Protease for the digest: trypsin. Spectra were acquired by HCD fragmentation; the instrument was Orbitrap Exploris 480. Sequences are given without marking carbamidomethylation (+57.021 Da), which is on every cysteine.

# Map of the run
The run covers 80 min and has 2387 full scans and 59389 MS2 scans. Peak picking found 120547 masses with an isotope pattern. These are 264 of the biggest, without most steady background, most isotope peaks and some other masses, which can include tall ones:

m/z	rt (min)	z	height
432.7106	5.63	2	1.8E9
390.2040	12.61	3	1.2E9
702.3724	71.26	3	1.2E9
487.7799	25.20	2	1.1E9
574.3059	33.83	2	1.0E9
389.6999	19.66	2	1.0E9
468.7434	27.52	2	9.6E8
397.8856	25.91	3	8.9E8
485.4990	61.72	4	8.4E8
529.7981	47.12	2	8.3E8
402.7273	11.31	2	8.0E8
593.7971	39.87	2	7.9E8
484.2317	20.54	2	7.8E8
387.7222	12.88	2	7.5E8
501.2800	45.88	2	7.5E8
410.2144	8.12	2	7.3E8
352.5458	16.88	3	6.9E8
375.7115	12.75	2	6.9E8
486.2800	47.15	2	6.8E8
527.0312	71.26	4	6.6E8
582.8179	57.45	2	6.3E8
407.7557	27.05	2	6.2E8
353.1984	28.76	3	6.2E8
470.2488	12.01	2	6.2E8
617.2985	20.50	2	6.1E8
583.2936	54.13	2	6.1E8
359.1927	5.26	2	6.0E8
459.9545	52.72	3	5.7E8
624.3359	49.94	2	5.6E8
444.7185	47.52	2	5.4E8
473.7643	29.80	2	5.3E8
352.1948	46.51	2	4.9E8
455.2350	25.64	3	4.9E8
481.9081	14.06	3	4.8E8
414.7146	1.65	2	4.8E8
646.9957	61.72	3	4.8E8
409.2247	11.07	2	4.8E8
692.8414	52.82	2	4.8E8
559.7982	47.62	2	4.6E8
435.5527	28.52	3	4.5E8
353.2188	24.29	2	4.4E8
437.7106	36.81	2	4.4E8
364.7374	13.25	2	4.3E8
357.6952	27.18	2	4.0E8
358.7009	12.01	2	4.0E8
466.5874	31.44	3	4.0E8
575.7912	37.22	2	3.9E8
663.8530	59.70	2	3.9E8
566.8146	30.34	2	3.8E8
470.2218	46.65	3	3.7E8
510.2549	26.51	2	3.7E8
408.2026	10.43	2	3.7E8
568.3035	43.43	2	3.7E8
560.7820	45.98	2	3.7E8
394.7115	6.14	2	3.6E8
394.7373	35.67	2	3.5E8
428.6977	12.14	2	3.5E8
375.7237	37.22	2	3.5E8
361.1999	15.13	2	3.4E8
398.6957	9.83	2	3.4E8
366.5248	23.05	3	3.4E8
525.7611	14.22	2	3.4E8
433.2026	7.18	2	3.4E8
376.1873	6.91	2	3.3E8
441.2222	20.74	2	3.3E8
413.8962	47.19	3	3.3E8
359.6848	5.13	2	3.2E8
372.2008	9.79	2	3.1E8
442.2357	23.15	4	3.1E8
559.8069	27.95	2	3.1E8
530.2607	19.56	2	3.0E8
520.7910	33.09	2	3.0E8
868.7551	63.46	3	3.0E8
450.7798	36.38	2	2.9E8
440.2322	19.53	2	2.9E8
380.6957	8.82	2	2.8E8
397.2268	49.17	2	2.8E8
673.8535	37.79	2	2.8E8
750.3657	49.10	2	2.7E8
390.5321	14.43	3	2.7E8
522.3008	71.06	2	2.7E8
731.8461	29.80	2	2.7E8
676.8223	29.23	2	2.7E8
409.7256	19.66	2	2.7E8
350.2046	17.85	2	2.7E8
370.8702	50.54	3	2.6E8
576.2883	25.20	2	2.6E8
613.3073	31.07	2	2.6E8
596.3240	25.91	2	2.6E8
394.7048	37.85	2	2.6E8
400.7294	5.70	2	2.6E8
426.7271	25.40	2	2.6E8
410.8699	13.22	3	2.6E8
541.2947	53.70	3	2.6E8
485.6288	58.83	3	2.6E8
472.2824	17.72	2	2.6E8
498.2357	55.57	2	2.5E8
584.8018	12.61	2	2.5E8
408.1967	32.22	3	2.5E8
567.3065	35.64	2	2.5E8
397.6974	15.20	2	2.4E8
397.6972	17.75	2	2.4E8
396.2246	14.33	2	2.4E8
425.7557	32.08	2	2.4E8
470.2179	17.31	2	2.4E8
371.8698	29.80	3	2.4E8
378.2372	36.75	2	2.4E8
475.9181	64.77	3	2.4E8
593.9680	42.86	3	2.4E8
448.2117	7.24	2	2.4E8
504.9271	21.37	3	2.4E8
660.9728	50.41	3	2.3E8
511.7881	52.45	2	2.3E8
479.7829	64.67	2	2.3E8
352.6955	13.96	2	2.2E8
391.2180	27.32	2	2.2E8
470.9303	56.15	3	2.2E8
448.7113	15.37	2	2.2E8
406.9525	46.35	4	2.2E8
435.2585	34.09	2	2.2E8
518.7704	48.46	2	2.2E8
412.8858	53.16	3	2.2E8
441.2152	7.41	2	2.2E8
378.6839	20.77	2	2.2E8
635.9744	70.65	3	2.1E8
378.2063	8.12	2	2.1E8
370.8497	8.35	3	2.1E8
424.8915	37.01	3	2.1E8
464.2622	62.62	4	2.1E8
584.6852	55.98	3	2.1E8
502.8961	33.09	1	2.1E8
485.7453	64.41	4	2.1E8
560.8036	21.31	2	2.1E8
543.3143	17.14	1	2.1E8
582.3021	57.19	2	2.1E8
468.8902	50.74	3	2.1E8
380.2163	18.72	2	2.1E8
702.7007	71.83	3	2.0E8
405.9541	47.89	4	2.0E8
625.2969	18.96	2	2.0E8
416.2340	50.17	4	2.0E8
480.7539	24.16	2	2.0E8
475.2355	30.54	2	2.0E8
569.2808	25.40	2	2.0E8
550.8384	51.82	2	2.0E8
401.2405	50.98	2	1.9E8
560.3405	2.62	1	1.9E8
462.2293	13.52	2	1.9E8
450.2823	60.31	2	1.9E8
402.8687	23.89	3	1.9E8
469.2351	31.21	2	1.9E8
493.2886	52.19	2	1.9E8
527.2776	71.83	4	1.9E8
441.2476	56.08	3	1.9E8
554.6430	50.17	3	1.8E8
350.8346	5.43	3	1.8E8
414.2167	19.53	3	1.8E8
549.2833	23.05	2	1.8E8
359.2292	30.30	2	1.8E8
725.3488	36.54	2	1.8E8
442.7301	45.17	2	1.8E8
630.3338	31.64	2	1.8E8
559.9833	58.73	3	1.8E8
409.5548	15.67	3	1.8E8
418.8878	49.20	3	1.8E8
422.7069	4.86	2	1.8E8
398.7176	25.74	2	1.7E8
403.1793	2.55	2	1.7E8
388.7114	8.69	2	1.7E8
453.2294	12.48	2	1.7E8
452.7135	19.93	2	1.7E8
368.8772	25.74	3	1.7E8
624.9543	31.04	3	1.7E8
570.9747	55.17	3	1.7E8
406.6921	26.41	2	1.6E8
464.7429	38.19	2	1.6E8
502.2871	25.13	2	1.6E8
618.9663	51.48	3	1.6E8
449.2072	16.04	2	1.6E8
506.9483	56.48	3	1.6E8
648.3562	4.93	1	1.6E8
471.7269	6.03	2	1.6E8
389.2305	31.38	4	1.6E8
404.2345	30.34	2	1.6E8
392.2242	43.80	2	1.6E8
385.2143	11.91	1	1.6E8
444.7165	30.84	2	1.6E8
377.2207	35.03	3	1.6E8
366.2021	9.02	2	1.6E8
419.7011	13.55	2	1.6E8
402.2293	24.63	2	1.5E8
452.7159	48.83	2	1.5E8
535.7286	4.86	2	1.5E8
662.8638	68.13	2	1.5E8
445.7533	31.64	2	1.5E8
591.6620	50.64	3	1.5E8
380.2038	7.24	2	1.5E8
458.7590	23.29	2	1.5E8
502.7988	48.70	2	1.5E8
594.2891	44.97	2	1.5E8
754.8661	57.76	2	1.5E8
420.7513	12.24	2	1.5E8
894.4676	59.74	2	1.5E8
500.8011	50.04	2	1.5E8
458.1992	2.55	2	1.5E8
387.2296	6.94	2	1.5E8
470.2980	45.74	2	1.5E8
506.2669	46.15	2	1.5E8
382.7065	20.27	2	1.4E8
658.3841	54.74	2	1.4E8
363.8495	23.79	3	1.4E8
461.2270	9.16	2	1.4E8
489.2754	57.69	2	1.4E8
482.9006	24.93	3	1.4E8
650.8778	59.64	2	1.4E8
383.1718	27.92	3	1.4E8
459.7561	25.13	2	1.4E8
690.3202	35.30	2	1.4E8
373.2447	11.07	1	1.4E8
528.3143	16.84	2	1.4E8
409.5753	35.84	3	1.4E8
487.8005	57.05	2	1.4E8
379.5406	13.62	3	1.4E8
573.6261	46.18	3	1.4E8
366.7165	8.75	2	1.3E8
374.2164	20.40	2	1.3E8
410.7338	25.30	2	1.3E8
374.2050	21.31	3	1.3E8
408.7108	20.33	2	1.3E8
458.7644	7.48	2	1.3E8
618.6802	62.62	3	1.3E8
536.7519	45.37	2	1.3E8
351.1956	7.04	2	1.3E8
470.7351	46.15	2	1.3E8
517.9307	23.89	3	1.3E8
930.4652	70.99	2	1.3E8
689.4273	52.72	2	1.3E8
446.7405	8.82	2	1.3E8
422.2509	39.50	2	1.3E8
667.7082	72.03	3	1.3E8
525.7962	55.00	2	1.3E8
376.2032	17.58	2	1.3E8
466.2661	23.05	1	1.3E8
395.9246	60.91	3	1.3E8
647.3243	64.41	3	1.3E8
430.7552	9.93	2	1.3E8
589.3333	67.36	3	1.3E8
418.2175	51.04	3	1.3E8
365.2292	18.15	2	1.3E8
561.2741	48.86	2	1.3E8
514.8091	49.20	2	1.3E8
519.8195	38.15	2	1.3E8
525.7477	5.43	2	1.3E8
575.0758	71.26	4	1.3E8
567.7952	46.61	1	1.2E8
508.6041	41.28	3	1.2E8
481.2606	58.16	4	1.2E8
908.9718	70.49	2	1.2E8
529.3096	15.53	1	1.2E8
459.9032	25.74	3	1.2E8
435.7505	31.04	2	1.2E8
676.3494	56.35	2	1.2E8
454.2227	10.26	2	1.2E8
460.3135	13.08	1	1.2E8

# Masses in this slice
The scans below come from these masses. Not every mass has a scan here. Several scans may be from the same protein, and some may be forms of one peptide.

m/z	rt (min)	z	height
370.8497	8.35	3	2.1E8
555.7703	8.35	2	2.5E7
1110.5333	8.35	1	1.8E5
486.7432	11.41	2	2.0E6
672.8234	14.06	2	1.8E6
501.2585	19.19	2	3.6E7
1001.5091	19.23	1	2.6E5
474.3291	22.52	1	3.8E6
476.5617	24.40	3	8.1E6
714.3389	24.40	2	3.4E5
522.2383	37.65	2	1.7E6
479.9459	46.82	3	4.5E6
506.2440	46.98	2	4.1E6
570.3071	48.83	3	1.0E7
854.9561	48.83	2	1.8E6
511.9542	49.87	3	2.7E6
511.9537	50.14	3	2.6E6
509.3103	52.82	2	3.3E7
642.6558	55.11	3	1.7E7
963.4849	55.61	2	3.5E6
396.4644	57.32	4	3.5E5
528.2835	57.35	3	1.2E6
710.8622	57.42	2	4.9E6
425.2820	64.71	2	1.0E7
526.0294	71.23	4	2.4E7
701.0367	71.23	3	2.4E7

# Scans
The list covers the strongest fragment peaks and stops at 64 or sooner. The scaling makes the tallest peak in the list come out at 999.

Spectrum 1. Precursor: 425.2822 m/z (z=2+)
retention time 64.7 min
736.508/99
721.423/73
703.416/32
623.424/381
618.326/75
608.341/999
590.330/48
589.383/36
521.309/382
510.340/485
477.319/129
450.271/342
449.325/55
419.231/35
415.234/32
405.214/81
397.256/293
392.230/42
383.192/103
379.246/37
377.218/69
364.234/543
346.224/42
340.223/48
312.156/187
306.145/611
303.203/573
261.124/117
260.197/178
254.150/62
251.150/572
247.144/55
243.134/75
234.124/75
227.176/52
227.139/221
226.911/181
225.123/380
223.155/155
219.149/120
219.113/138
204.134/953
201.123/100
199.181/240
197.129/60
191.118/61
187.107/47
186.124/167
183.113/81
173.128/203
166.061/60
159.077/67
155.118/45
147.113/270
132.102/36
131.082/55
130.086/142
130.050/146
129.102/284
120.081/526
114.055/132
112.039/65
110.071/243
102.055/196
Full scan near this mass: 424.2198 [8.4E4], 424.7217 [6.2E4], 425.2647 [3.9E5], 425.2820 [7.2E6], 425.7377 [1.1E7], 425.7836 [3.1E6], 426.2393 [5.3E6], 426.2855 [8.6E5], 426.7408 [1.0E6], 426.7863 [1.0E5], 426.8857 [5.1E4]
Call: (+42.01)-ALLIHLK
P(correct): 99%
Fragment ions: 147.113: y1, 260.197: y2, 397.256: y3, 510.340: y4, 623.424: y5, 736.508: y6, 114.055: b1, 227.139: b2, 340.223: b3, 129.102: y1-H2O, 130.086: y1-NH3, 379.246: y3-H2O, 364.234: int(LIH), 477.319: int(LLIH), 110.071: Imm-H

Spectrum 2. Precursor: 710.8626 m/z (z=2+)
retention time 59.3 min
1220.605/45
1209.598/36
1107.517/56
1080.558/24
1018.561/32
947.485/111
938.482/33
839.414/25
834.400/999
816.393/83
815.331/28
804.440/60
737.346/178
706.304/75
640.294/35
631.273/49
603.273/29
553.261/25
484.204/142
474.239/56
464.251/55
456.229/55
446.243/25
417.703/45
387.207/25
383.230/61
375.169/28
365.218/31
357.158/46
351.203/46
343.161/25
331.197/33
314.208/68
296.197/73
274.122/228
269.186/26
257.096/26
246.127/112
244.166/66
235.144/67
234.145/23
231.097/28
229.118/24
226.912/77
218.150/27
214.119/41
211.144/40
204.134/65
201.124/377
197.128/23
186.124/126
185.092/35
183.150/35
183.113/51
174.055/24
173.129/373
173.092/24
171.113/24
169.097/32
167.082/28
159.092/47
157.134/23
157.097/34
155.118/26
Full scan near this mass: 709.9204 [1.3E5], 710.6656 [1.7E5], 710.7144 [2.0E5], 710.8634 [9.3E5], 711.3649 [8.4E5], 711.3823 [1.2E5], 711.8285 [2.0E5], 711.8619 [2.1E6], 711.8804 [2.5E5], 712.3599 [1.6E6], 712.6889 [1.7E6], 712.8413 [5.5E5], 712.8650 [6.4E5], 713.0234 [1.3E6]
Call: TVICLPPSSDFGK
P(correct): 99%
Fragment ions: 204.134: y2, 351.203: y3, 553.261: y5, 640.294: y6, 737.346: y7, 834.400: y8, 417.703: y8^2, 947.485: y9, 1107.517: y10, 1220.605: y11, 201.124: b2, 314.208: b3, 474.239: b4, 186.124: y2-H2O, 816.393: y8-H2O, 183.113: b2-H2O, 296.197: b3-H2O, 456.229: b4-H2O, 173.129: a2, 446.243: a4, 157.097: int(PS-CO), 167.082: int(PS-H2O), 183.150: int(LP-CO), 185.092: int(PS), 211.144: int(LP), 246.127: int(IC-CO), 274.122: int(IC), 387.207: int(ICL), 484.204: int(PPSSD), 631.273: int(PPSSDF)

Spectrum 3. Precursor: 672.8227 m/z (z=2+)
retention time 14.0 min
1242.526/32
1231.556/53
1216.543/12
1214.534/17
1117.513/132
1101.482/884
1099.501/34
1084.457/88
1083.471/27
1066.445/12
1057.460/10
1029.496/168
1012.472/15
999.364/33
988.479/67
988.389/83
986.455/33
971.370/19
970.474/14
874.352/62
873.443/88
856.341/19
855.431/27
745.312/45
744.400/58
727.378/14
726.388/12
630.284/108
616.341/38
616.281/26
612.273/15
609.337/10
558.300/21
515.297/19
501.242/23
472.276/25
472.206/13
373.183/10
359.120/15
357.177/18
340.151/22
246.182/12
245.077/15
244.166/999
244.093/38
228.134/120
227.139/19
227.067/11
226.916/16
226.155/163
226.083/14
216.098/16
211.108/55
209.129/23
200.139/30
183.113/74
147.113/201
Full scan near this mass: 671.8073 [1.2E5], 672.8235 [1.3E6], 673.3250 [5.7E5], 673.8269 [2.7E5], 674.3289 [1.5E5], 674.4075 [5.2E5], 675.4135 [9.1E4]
Call: LNEDEQTRDPK
P(correct): 99%
Fragment ions: 147.113: y1, 244.166: y2, 515.297: y4, 616.341: y5, 744.400: y6, 873.443: y7, 988.479: y8, 1117.513: y9, 1231.556: y10, 616.281: y10^2, 228.134: b2, 357.177: b3, 472.206: b4, 986.455: b8, 1101.482: b9, 226.155: y2-H2O, 227.139: y2-NH3, 726.388: y6-H2O, 727.378: y6-NH3, 855.431: y7-H2O, 1099.501: y9-H2O, 1214.534: y10-NH3, 211.108: b2-NH3, 340.151: b3-NH3, 1083.471: b9-H2O, 1084.457: b9-NH3, 200.139: a2, 216.098: int(NE-CO), 226.083: int(NE-H2O), 227.067: int(ED-H2O), 244.093: int(NE), 245.077: int(ED), 359.120: int(NED), 373.183: int(TRD), 501.242: int(QTRD)

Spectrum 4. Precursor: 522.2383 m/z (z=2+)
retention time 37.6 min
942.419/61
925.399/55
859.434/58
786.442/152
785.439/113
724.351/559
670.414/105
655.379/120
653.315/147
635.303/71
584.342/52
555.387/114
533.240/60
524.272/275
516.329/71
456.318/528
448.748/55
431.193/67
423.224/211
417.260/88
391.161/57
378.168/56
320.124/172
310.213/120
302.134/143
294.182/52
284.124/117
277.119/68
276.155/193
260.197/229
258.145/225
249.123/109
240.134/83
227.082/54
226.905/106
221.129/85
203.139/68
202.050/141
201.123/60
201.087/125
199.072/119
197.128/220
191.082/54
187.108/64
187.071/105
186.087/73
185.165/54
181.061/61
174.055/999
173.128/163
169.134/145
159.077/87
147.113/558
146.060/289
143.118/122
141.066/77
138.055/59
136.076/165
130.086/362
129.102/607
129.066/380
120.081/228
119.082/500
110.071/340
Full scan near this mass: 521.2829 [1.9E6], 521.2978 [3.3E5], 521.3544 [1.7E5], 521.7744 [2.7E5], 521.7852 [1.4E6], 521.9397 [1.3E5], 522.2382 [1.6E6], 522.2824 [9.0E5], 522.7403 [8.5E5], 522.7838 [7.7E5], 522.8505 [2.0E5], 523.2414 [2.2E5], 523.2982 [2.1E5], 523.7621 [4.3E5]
Call: TW(+31.99)AETFEK
P(correct): 90%
Fragment ions: 147.113: y1, 276.155: y2, 423.224: y3, 524.272: y4, 653.315: y5, 724.351: y6, 942.419: y7, 320.124: b2, 391.161: b3, 129.102: y1-H2O, 130.086: y1-NH3, 258.145: y2-H2O, 635.303: y5-H2O, 925.399: y7-NH3, 284.124: int(AET-H2O), 302.134: int(AET), 378.168: int(ETF), 120.081: Imm-F

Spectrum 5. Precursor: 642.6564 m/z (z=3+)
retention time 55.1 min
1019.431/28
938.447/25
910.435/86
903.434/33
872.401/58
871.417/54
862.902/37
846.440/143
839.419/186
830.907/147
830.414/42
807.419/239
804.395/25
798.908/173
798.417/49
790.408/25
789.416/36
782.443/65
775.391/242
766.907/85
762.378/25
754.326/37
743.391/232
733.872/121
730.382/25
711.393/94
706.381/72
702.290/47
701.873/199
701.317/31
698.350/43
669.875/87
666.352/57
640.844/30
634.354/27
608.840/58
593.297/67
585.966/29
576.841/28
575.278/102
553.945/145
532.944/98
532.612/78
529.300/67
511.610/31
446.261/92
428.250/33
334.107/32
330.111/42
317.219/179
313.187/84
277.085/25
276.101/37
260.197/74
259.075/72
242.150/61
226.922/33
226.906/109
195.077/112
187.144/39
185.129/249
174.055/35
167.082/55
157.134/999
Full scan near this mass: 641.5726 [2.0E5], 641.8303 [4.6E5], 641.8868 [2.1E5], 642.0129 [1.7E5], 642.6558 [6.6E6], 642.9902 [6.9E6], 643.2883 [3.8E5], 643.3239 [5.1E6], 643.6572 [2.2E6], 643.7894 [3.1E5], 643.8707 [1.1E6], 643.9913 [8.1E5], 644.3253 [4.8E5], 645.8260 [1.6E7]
Call: ALQM(+15.99)ADRTLGM(+31.99)LMEGLK
P(correct): 60%
Runners-up: ALQM(+15.99)ADRTLGMLM(+31.99)EGLK (confidence 25%)
Localization is not certain.
Fragment ions (best match): 260.197: y2, 317.219: y3, 446.261: y4, 910.435: y8, 640.844: y11^2, 698.350: y12^2, 733.872: y13^2, 871.417: y15^2, 185.129: b2, 313.187: b3, 903.434: b8, 428.250: y4-H2O, 839.419: y15-CH4SO^2, 862.902: y15-NH3^2, 157.134: a2, 334.107: int(M(+15.99)AD)

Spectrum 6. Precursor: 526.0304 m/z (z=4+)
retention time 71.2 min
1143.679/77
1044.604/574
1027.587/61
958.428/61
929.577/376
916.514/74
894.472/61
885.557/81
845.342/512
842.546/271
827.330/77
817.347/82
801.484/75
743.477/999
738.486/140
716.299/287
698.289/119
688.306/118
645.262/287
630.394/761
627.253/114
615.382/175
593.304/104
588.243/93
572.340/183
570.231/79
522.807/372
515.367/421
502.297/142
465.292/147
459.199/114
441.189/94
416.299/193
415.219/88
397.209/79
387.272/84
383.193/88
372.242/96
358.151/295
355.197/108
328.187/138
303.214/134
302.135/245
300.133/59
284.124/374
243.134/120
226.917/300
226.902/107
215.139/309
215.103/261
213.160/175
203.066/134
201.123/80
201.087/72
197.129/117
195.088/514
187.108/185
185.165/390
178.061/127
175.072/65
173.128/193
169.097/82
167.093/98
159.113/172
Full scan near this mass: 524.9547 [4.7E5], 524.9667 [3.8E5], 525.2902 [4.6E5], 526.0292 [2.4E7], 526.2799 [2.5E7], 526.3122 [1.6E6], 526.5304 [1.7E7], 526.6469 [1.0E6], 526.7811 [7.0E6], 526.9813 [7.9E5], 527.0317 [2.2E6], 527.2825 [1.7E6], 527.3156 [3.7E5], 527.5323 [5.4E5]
Call: GHYTEGAELVDSVLDIVRK
P(correct): 99%
Fragment ions: 303.214: y2, 515.367: y4, 630.394: y5, 743.477: y6, 372.242: y6^2, 842.546: y7, 929.577: y8, 465.292: y8^2, 1044.604: y9, 522.807: y9^2, 1143.679: y10, 572.340: y10^2, 195.088: b2, 358.151: b3, 459.199: b4, 588.243: b5, 645.262: b6, 716.299: b7, 845.342: b8, 958.428: b9, 1027.587: y9-NH3, 441.189: b4-H2O, 570.231: b5-H2O, 627.253: b6-H2O, 698.289: b7-H2O, 827.330: b8-H2O, 167.093: a2, 688.306: a7, 817.347: a8, 159.113: int(SV-CO), 169.097: int(SV-H2O), 175.072: int(DS-CO), 185.165: int(LV-CO), 187.108: int(SV), 201.087: int(AE), 203.066: int(DS), 213.160: int(LV), 215.103: int(VD), 215.139: int(EL-CO), 243.134: int(EL), 284.124: int(VDS-H2O), 302.135: int(VDS), 328.187: int(LVD), 415.219: int(LVDS)

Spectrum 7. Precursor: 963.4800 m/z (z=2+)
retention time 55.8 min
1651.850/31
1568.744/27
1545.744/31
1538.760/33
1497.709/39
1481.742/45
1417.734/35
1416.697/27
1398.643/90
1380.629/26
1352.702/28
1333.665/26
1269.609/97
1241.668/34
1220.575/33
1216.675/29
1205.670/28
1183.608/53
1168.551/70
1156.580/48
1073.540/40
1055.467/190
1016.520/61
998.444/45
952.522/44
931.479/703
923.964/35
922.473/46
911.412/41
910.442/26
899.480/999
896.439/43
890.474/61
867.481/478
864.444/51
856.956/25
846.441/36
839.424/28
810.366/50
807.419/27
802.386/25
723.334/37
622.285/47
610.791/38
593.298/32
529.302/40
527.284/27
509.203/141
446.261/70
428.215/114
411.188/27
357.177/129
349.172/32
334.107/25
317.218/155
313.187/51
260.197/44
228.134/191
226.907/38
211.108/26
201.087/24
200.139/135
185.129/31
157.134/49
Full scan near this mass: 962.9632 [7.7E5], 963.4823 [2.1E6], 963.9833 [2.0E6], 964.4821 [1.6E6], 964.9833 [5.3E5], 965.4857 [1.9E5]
Call: ALQM(+15.99)ADRTLGM(+31.99)LMEGLK
P(correct): 25%
Runners-up: ALQM(+15.99)ADRTLGMLM(+31.99)EGLK (confidence 10%)
Localization is not certain.
Fragment ions (best match): 260.197: y2, 317.218: y3, 446.261: y4, 910.442: y8, 185.129: b2, 313.187: b3, 802.386: b7, 1016.520: b9, 1073.540: b10, 952.522: b9-CH4SO, 1416.697: b13-CH4SO, 1545.744: b14-CH4SO, 157.134: a2, 931.479: p-CH4SO^2

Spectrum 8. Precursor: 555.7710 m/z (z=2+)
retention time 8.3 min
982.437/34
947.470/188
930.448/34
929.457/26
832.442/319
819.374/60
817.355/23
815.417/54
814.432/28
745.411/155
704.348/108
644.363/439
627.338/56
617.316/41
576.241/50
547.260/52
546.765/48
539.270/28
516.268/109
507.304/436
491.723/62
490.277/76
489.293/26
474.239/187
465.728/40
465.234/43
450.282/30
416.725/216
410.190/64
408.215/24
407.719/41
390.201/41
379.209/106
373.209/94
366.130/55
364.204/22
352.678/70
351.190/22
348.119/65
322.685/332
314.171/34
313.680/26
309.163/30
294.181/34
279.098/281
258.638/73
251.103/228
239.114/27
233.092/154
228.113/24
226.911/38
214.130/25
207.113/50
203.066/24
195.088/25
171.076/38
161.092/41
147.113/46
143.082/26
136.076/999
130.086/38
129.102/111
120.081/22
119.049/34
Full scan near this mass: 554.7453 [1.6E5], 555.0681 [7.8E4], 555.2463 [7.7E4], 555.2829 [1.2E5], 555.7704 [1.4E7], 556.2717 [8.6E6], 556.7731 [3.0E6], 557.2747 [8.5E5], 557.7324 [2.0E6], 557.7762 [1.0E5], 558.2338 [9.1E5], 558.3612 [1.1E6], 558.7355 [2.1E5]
Call: YDSTHGRFK
P(correct): 99%
Fragment ions: 147.113: y1, 294.181: y2, 450.282: y3, 507.304: y4, 644.363: y5, 322.685: y5^2, 745.411: y6, 373.209: y6^2, 832.442: y7, 416.725: y7^2, 947.470: y8, 474.239: y8^2, 279.098: b2, 366.130: b3, 817.355: b7, 129.102: y1-H2O, 130.086: y1-NH3, 489.293: y4-H2O, 490.277: y4-NH3, 627.338: y5-NH3, 314.171: y5-NH3^2, 364.204: y6-H2O^2, 814.432: y7-H2O, 815.417: y7-NH3, 407.719: y7-H2O^2, 408.215: y7-NH3^2, 929.457: y8-H2O, 930.448: y8-NH3, 465.234: y8-H2O^2, 465.728: y8-NH3^2, 348.119: b3-H2O, 251.103: a2, 546.765: p-H2O^2, 547.260: p-NH3^2, 195.088: int(HG), 203.066: int(DS), 214.130: int(GR), 239.114: int(TH), 351.190: int(HGR), 120.081: Imm-F, 136.076: Imm-Y

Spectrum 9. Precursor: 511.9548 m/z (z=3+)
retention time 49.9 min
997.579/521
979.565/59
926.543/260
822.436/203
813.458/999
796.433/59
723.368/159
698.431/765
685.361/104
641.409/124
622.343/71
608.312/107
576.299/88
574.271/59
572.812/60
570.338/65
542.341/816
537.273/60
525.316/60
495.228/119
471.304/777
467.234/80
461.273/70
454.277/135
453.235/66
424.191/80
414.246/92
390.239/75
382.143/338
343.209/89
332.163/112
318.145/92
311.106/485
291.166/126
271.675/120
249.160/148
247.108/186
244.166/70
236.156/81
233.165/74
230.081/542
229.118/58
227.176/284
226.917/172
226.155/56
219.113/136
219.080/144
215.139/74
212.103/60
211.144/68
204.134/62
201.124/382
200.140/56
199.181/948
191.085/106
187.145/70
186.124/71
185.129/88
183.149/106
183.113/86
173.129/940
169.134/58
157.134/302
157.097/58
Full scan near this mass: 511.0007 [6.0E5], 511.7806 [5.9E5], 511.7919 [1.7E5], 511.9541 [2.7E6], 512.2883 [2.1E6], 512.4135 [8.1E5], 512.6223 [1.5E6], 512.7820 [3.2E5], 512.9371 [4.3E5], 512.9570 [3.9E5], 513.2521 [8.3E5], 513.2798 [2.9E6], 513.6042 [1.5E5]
Call: LLYM(+15.99)AIDGVAPRAK
P(correct): 99%
Fragment ions: 471.304: y4, 236.156: y4^2, 542.341: y5, 271.675: y5^2, 641.409: y6, 698.431: y7, 813.458: y8, 926.543: y9, 997.579: y10, 572.812: y11^2, 227.176: b2, 390.239: b3, 537.273: b4, 608.312: b5, 200.140: y2-H2O, 201.124: y2-NH3, 454.277: y4-NH3, 525.316: y5-NH3, 796.433: y8-NH3, 979.565: y10-H2O, 199.181: a2, 157.097: int(GV), 157.134: int(AI-CO), 185.129: int(AI), 191.085: int(M(+15.99)A-CO), 219.080: int(M(+15.99)A), 229.118: int(ID), 311.106: int(YM(+15.99)), 332.163: int(M(+15.99)AI), 382.143: int(YM(+15.99)A), 424.191: int(LYM(+15.99)), 495.228: int(LYM(+15.99)A)

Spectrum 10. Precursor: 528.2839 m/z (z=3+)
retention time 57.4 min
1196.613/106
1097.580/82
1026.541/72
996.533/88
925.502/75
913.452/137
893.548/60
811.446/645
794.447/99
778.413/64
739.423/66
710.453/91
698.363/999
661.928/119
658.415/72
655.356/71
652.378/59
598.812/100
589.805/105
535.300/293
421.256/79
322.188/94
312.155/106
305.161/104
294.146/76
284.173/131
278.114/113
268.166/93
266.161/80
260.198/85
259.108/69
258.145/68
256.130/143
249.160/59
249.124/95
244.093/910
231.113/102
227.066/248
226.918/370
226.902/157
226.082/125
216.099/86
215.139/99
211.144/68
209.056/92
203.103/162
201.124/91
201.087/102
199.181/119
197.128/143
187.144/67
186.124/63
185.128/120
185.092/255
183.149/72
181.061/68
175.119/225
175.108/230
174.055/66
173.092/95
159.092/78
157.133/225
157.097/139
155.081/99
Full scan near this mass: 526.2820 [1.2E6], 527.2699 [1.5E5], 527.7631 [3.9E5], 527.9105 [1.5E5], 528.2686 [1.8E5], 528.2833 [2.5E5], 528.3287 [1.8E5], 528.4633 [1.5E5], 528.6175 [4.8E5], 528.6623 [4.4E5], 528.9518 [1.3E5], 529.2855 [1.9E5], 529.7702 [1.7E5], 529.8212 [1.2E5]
Call: TTAIAEAWARLDHK
P(correct): 99%
Fragment ions: 284.173: y2, 739.423: y6, 925.502: y7, 996.533: y8, 1196.613: y10, 598.812: y10^2, 655.356: y11^2, 203.103: b2, 266.161: y2-H2O, 589.805: y10-H2O^2, 185.092: b2-H2O, 256.130: b3-H2O, 175.108: a2, 159.092: Imm-W

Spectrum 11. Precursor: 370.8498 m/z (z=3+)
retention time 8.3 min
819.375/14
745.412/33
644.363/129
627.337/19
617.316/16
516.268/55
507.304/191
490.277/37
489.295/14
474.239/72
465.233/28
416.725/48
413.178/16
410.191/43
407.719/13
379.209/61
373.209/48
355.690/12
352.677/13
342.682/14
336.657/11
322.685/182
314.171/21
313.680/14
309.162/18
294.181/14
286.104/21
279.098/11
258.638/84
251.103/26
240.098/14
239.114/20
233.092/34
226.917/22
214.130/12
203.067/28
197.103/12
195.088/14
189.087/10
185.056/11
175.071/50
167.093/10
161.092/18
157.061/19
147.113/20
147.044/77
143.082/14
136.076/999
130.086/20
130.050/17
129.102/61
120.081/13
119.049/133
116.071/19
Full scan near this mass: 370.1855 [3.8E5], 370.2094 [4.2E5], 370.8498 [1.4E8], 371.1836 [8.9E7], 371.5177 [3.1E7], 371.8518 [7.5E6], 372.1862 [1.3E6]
Same neutral mass as scan 8, at another charge and at about the same time. Shared peaks include scan 8's y2, y4, y5, y5^2, y6, y6^2, y7^2 and y8^2.
Call: YDSTHGRFK
P(correct): 99%
Fragment ions: 147.113: y1, 294.181: y2, 507.304: y4, 644.363: y5, 322.685: y5^2, 745.412: y6, 373.209: y6^2, 416.725: y7^2, 474.239: y8^2, 279.098: b2, 129.102: y1-H2O, 130.086: y1-NH3, 489.295: y4-H2O, 490.277: y4-NH3, 627.337: y5-NH3, 314.171: y5-NH3^2, 407.719: y7-H2O^2, 465.233: y8-H2O^2, 251.103: a2, 161.092: int(ST-CO), 167.093: int(HG-CO), 175.071: int(DS-CO), 185.056: int(DS-H2O), 189.087: int(ST), 195.088: int(HG), 203.067: int(DS), 214.130: int(GR), 239.114: int(TH), 120.081: Imm-F, 136.076: Imm-Y

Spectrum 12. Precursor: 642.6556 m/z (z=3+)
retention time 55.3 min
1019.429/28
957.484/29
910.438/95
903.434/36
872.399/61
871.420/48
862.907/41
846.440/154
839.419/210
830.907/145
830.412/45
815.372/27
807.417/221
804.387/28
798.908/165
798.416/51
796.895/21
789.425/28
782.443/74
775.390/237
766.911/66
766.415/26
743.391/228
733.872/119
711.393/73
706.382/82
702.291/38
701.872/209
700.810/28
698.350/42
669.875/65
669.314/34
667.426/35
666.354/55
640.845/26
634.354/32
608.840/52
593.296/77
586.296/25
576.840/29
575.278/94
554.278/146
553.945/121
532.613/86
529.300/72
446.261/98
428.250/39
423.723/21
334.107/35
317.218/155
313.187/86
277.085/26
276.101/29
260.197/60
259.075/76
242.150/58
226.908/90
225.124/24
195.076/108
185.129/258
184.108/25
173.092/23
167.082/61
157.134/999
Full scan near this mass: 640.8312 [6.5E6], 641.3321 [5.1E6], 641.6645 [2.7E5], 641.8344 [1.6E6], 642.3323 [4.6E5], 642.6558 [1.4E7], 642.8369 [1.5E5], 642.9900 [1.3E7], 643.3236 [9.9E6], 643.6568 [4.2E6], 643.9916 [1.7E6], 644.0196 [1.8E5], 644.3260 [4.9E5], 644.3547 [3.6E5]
Call: ALQM(+15.99)ADRTLGM(+31.99)LMEGLK
P(correct): 60%
Runners-up: ALQM(+15.99)ADRTLGMLM(+31.99)EGLK (confidence 25%)
Localization is not certain.
Fragment ions (best match): 260.197: y2, 317.218: y3, 446.261: y4, 910.438: y8, 640.845: y11^2, 698.350: y12^2, 733.872: y13^2, 871.420: y15^2, 185.129: b2, 313.187: b3, 903.434: b8, 428.250: y4-H2O, 554.278: y10-NH3^2, 839.419: y15-CH4SO^2, 862.907: y15-NH3^2, 157.134: a2, 334.107: int(M(+15.99)AD)

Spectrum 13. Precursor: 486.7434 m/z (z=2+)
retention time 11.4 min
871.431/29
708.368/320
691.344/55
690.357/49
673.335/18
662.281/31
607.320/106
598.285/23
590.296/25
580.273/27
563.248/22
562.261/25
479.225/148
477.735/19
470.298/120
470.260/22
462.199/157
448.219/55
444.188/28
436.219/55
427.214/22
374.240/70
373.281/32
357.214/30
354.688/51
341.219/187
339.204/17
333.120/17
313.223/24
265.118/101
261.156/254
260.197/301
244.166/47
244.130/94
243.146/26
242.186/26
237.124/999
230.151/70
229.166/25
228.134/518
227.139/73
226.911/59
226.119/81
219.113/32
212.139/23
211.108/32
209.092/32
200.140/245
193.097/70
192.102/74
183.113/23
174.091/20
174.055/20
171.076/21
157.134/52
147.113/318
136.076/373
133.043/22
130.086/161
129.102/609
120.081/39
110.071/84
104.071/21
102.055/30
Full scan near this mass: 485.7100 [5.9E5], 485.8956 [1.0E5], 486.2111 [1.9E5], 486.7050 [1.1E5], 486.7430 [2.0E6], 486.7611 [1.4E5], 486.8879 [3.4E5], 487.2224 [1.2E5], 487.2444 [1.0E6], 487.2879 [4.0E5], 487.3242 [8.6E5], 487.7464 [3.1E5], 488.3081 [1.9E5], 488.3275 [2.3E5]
Call: TYTKW(+31.99)NK
P(correct): 90%
Fragment ions: 147.113: y1, 261.156: y2, 479.225: y3, 607.320: y4, 708.368: y5, 354.688: y5^2, 871.431: y6, 436.219: y6^2, 265.118: b2, 129.102: y1-H2O, 130.086: y1-NH3, 243.146: y2-H2O, 244.130: y2-NH3, 462.199: y3-NH3, 590.296: y4-NH3, 690.357: y5-H2O, 691.344: y5-NH3, 427.214: y6-H2O^2, 237.124: a2, 477.735: p-H2O^2, 212.139: int(TK-H2O), 230.151: int(TK), 333.120: int(W(+31.99)N), 448.219: int(TKW(+31.99)), 562.261: int(TKW(+31.99)N), 136.076: Imm-Y

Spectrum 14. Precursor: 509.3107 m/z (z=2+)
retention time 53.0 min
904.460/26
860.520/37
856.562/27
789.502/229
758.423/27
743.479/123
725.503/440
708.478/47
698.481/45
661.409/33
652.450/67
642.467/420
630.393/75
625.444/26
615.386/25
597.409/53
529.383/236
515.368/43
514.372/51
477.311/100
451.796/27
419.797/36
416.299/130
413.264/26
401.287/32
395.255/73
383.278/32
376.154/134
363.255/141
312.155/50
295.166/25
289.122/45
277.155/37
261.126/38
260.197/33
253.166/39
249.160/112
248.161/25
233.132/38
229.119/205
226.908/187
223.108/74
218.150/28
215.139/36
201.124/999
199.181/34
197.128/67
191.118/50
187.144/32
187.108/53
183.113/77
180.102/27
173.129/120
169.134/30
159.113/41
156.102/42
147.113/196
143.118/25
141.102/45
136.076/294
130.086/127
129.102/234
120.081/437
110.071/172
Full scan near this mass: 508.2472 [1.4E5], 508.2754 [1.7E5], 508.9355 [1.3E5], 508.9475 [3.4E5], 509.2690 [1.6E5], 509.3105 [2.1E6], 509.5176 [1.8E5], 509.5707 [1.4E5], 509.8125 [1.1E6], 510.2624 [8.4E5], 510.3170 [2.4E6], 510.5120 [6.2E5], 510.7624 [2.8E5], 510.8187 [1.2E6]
Call: DIM(+15.99)LIRLK
P(correct): 99%
Fragment ions: 147.113: y1, 260.197: y2, 416.299: y3, 529.383: y4, 642.467: y5, 789.502: y6, 395.255: y6^2, 451.796: y7^2, 229.119: b2, 376.154: b3, 758.423: b6, 129.102: y1-H2O, 130.086: y1-NH3, 625.444: y5-NH3, 725.503: y6-CH4SO, 363.255: y6-CH4SO^2, 419.797: y7-CH4SO^2, 312.155: b3-CH4SO, 201.124: a2, 477.311: p-CH4SO^2, 233.132: int(IM(+15.99)-CO), 261.126: int(IM(+15.99)), 383.278: int(LIR)

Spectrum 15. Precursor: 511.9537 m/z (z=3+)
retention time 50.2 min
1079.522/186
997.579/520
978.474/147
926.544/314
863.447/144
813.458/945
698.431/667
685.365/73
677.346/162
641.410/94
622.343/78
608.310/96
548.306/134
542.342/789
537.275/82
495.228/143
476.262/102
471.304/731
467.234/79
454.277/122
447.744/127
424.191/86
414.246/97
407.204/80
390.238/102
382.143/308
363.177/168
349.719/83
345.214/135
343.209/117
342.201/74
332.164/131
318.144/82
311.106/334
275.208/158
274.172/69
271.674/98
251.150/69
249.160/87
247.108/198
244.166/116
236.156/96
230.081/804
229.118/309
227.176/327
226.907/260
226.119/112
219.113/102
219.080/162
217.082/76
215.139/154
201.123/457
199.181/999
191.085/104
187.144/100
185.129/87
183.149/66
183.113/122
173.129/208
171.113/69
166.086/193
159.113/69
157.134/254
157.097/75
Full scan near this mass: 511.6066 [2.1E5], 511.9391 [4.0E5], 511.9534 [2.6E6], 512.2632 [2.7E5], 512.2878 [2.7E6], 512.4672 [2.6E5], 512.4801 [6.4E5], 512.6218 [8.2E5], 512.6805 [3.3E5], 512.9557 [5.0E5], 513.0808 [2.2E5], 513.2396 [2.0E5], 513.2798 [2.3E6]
The same precursor as scan 9 and at about the same time. The peaks in common include scan 9's y4^2, y5, y5^2, y6, y7, y8, y9 and y10.
Call: LLYM(+15.99)AIDGVAPRAK
P(correct): 99%
Fragment ions: 471.304: y4, 236.156: y4^2, 542.342: y5, 271.674: y5^2, 641.410: y6, 698.431: y7, 349.719: y7^2, 813.458: y8, 926.544: y9, 997.579: y10, 227.176: b2, 390.238: b3, 537.275: b4, 608.310: b5, 201.123: y2-NH3, 454.277: y4-NH3, 685.365: b13-H2O^2, 199.181: a2, 157.097: int(GV), 157.134: int(AI-CO), 171.113: int(VA), 185.129: int(AI), 191.085: int(M(+15.99)A-CO), 219.080: int(M(+15.99)A), 229.118: int(ID), 311.106: int(YM(+15.99)), 332.164: int(M(+15.99)AI), 382.143: int(YM(+15.99)A), 424.191: int(LYM(+15.99)), 495.228: int(LYM(+15.99)A)

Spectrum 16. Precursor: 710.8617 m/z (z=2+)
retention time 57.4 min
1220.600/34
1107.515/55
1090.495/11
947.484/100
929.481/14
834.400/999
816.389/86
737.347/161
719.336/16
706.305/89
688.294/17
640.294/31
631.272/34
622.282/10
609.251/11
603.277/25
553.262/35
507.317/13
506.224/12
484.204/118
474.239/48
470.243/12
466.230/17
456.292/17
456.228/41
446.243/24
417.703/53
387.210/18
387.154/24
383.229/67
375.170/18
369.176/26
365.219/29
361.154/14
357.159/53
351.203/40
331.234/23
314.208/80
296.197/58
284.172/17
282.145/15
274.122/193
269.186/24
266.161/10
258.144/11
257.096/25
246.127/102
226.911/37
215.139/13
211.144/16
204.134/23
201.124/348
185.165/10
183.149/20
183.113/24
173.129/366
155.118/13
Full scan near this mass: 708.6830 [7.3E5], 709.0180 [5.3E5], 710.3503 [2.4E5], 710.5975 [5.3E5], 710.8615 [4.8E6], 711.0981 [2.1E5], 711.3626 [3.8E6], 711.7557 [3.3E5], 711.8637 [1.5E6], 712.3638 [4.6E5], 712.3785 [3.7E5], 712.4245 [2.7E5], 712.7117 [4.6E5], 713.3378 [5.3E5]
Same precursor as scan 2, but 2 min earlier. Shared peaks include scan 2's y5, y6, y7, y8, y8^2, y9, y10 and y11.
Call: TVICLPPSSDFGK
P(correct): 99%
Fragment ions: 204.134: y2, 351.203: y3, 466.230: y4, 553.262: y5, 640.294: y6, 737.347: y7, 369.176: y7^2, 834.400: y8, 417.703: y8^2, 947.484: y9, 1107.515: y10, 1220.600: y11, 201.124: b2, 314.208: b3, 474.239: b4, 622.282: y6-H2O, 719.336: y7-H2O, 816.389: y8-H2O, 929.481: y9-H2O, 1090.495: y10-NH3, 183.113: b2-H2O, 296.197: b3-H2O, 456.228: b4-H2O, 173.129: a2, 446.243: a4, 183.149: int(LP-CO), 211.144: int(LP), 246.127: int(IC-CO), 274.122: int(IC), 282.145: int(PPS), 387.154: int(PSSD), 484.204: int(PPSSD), 631.272: int(PPSSDF)

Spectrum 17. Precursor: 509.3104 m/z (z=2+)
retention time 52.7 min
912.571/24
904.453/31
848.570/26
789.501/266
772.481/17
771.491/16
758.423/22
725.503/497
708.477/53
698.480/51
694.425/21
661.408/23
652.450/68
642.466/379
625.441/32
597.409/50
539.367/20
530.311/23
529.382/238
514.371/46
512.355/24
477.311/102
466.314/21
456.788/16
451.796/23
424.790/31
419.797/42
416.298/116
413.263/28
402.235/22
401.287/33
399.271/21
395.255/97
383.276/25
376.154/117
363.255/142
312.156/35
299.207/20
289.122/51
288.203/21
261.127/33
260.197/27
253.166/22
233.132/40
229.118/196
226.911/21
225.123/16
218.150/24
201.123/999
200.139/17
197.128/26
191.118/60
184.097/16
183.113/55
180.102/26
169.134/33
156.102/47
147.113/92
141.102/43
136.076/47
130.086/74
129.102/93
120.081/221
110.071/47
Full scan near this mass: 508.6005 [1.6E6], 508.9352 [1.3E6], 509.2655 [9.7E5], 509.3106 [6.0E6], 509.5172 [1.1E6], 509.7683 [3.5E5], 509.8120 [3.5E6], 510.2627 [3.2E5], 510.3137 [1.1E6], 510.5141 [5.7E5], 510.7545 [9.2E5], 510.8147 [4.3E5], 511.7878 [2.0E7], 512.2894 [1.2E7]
Same precursor as scan 14 and at about the same time. The peaks in common include scan 14's y1, y2, y3, y4, y5, y6, y6^2 and y7^2.
Call: DIM(+15.99)LIRLK
P(correct): 99%
Fragment ions: 147.113: y1, 260.197: y2, 416.298: y3, 529.382: y4, 642.466: y5, 789.501: y6, 395.255: y6^2, 451.796: y7^2, 229.118: b2, 376.154: b3, 758.423: b6, 129.102: y1-H2O, 130.086: y1-NH3, 399.271: y3-NH3, 512.355: y4-NH3, 625.441: y5-NH3, 725.503: y6-CH4SO, 772.481: y6-NH3, 363.255: y6-CH4SO^2, 419.797: y7-CH4SO^2, 312.156: b3-CH4SO, 694.425: b6-CH4SO, 201.123: a2, 477.311: p-CH4SO^2, 233.132: int(IM(+15.99)-CO), 261.127: int(IM(+15.99)), 383.276: int(LIR), 530.311: int(M(+15.99)LIR)

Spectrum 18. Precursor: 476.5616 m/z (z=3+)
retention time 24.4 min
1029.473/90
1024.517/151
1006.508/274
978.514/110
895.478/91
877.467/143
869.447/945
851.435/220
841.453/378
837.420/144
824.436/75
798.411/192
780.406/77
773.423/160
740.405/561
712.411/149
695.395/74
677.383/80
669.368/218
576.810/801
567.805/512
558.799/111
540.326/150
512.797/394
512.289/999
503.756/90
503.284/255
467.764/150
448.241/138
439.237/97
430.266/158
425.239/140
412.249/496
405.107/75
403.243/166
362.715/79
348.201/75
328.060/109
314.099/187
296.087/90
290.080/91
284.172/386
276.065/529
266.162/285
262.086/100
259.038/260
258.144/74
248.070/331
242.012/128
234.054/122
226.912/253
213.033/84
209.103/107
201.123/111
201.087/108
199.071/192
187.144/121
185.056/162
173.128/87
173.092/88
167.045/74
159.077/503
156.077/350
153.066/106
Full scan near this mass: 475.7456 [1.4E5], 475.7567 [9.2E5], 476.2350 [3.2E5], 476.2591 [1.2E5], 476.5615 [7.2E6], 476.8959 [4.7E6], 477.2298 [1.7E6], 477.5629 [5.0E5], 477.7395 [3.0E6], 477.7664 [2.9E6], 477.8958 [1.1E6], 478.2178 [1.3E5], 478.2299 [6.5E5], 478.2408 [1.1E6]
Call: DCEAEVRAAAAHK
P(correct): 90%
Fragment ions: 284.172: y2, 362.715: y7^2, 412.249: y8^2, 512.289: y10^2, 576.810: y11^2, 276.065: b2, 405.107: b3, 266.162: y2-H2O, 467.764: y9-H2O^2, 503.284: y10-H2O^2, 567.805: y11-H2O^2, 248.070: a2

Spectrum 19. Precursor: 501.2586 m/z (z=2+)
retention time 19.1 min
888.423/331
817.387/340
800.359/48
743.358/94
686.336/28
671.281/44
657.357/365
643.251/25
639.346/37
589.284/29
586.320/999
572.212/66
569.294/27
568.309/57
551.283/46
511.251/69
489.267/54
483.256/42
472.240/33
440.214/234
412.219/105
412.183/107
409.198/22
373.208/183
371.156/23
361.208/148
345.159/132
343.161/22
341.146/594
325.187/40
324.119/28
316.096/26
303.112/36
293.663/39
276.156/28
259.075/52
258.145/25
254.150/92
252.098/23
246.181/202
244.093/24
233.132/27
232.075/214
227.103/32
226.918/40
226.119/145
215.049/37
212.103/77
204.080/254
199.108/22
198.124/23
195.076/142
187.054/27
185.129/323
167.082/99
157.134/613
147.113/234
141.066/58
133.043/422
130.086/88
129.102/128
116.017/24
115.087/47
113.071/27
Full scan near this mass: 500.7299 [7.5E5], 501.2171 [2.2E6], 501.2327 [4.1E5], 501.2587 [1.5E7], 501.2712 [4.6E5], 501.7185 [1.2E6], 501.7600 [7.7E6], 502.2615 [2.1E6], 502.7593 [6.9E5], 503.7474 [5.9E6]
Call: IACAPQDVK
P(correct): 99%
Fragment ions: 147.113: y1, 246.181: y2, 361.208: y3, 489.267: y4, 586.320: y5, 293.663: y5^2, 657.357: y6, 817.387: y7, 409.198: y7^2, 888.423: y8, 185.129: b2, 345.159: b3, 129.102: y1-H2O, 130.086: y1-NH3, 472.240: y4-NH3, 568.309: y5-H2O, 569.294: y5-NH3, 639.346: y6-H2O, 800.359: y7-NH3, 157.134: a2, 198.124: int(PQ-CO), 204.080: int(AC-CO), 226.119: int(PQ), 232.075: int(AC), 244.093: int(QD), 303.112: int(ACA), 341.146: int(PQD), 343.161: int(QDV), 412.183: int(APQD), 440.214: int(PQDV), 133.043: Imm-C(cam)

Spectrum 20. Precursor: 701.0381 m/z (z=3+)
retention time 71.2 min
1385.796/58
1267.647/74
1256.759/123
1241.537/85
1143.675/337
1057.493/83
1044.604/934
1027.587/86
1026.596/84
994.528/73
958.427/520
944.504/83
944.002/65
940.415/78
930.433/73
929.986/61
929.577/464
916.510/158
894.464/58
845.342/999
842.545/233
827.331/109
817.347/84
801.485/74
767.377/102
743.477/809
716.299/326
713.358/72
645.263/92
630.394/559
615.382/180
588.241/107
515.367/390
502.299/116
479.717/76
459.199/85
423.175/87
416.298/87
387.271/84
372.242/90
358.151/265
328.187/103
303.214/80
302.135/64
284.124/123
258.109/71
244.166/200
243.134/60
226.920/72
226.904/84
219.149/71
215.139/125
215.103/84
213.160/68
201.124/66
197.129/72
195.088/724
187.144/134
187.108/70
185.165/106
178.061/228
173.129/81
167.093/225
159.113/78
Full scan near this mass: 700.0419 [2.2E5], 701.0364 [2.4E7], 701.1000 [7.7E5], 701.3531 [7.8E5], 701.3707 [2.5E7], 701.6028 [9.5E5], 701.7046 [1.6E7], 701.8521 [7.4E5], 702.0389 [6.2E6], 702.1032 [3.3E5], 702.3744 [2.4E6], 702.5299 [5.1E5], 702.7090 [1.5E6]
Same neutral mass as scan 6, at another charge and at about the same time. Recurring here: that scan's y4, y5, y6, y6^2, y7, y8, y9 and y10.
Call: GHYTEGAELVDSVLDIVRK
P(correct): 99%
Fragment ions: 303.214: y2, 515.367: y4, 630.394: y5, 743.477: y6, 372.242: y6^2, 842.545: y7, 929.577: y8, 1044.604: y9, 1143.675: y10, 1256.759: y11, 1385.796: y12, 195.088: b2, 358.151: b3, 459.199: b4, 588.241: b5, 645.263: b6, 716.299: b7, 845.342: b8, 423.175: b8^2, 958.427: b9, 479.717: b9^2, 1057.493: b10, 1026.596: y9-H2O, 1027.587: y9-NH3, 827.331: b8-H2O, 940.415: b9-H2O, 1241.537: b12-H2O, 167.093: a2, 817.347: a8, 930.433: a9, 159.113: int(SV-CO), 185.165: int(LV-CO), 187.108: int(SV), 213.160: int(LV), 215.103: int(VD), 215.139: int(EL-CO), 243.134: int(EL), 258.109: int(EGA), 284.124: int(VDS-H2O), 302.135: int(VDS), 328.187: int(LVD)

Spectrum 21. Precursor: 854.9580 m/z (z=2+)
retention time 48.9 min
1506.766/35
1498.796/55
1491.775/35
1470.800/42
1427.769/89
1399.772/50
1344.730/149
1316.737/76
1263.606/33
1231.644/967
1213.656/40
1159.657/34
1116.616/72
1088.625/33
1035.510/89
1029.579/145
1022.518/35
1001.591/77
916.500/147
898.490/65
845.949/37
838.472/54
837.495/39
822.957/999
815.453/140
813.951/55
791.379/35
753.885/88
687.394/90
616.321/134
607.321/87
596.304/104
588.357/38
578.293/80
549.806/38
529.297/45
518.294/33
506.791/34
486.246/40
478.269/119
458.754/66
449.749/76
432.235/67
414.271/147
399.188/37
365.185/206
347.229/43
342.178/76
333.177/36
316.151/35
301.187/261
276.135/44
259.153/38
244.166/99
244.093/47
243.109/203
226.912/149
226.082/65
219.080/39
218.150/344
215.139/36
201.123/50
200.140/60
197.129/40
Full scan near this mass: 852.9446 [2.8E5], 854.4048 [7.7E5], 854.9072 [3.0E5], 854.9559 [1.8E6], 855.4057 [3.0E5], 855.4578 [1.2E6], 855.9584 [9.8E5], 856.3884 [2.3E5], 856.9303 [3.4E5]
Call: FQRAITGASLADIM(+15.99)AK
P(correct): 90%
Fragment ions: 218.150: y2, 365.185: y3, 478.269: y4, 276.135: b2, 432.235: b3, 1116.616: b11, 1231.644: b12, 616.321: b12^2, 1344.730: b13, 1491.775: b14, 200.140: y2-H2O, 201.123: y2-NH3, 301.187: y3-CH4SO, 414.271: y4-CH4SO, 529.297: y5-CH4SO, 486.246: b4-NH3, 549.806: b11-H2O^2, 607.321: b12-H2O^2, 1427.769: b14-CH4SO, 1498.796: b15-CH4SO, 1088.625: a11, 1316.737: a13, 822.957: p-CH4SO^2, 845.949: p-H2O^2

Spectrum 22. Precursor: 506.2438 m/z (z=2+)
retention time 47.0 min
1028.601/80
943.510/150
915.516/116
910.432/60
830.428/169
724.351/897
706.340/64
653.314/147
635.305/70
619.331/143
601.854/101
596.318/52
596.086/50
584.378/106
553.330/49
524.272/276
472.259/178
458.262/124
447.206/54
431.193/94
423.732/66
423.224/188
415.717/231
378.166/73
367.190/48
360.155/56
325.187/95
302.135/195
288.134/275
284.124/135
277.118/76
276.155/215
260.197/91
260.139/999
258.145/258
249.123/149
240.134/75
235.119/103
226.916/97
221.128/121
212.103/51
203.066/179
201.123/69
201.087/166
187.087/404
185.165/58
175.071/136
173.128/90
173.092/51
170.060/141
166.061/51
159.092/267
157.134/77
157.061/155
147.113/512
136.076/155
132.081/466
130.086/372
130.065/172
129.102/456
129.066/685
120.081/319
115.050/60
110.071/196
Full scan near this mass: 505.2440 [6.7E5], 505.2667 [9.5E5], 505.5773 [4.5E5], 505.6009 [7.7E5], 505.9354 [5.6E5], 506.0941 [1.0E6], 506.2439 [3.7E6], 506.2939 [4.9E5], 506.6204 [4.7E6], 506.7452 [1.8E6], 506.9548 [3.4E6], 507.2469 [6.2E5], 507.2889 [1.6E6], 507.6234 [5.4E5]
Compared with scan 4, the neutral mass is about 31.99 Da lighter. Shared peaks include that scan's y1, y2, y3, y4, y5 and y6. Moved by the same mass: that scan's b2 to 288.134, y7 to 910.432.
Call: TWAETFEK
P(correct): 99%
Fragment ions: 147.113: y1, 276.155: y2, 423.224: y3, 524.272: y4, 653.314: y5, 724.351: y6, 910.432: y7, 288.134: b2, 129.102: y1-H2O, 130.086: y1-NH3, 258.145: y2-H2O, 635.305: y5-H2O, 706.340: y6-H2O, 447.206: y7-NH3^2, 260.139: a2, 173.092: int(AE-CO), 201.087: int(AE), 221.128: int(TF-CO), 249.123: int(TF), 277.118: int(FE), 284.124: int(AET-H2O), 302.135: int(AET), 360.155: int(ETF-H2O), 378.166: int(ETF), 120.081: Imm-F, 159.092: Imm-W

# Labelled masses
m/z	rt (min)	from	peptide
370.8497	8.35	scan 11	YDSTHGRFK
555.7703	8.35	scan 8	YDSTHGRFK
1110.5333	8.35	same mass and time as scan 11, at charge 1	YDSTHGRFK
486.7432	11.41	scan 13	TYTKW(+31.99)NK
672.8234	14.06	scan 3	LNEDEQTRDPK
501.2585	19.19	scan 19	IACAPQDVK
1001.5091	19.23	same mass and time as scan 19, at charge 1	IACAPQDVK
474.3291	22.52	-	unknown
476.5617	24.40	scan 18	DCEAEVRAAAAHK
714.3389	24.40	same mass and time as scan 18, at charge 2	DCEAEVRAAAAHK
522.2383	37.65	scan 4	TW(+31.99)AETFEK
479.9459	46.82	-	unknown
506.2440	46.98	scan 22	TWAETFEK
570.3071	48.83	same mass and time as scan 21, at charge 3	FQRAITGASLADIM(+15.99)AK
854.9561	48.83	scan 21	FQRAITGASLADIM(+15.99)AK
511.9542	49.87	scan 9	LLYM(+15.99)AIDGVAPRAK
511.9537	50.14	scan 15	LLYM(+15.99)AIDGVAPRAK
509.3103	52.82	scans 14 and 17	DIM(+15.99)LIRLK
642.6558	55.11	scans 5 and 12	ALQM(+15.99)ADRTLGM(+31.99)LMEGLK (site uncertain)
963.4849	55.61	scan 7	ALQM(+15.99)ADRTLGM(+31.99)LMEGLK (only a guess)
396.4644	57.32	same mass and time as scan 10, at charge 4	TTAIAEAWARLDHK
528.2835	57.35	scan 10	TTAIAEAWARLDHK
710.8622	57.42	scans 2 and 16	TVICLPPSSDFGK
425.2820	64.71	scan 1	(+42.01)-ALLIHLK
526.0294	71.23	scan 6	GHYTEGAELVDSVLDIVRK
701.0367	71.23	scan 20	GHYTEGAELVDSVLDIVRK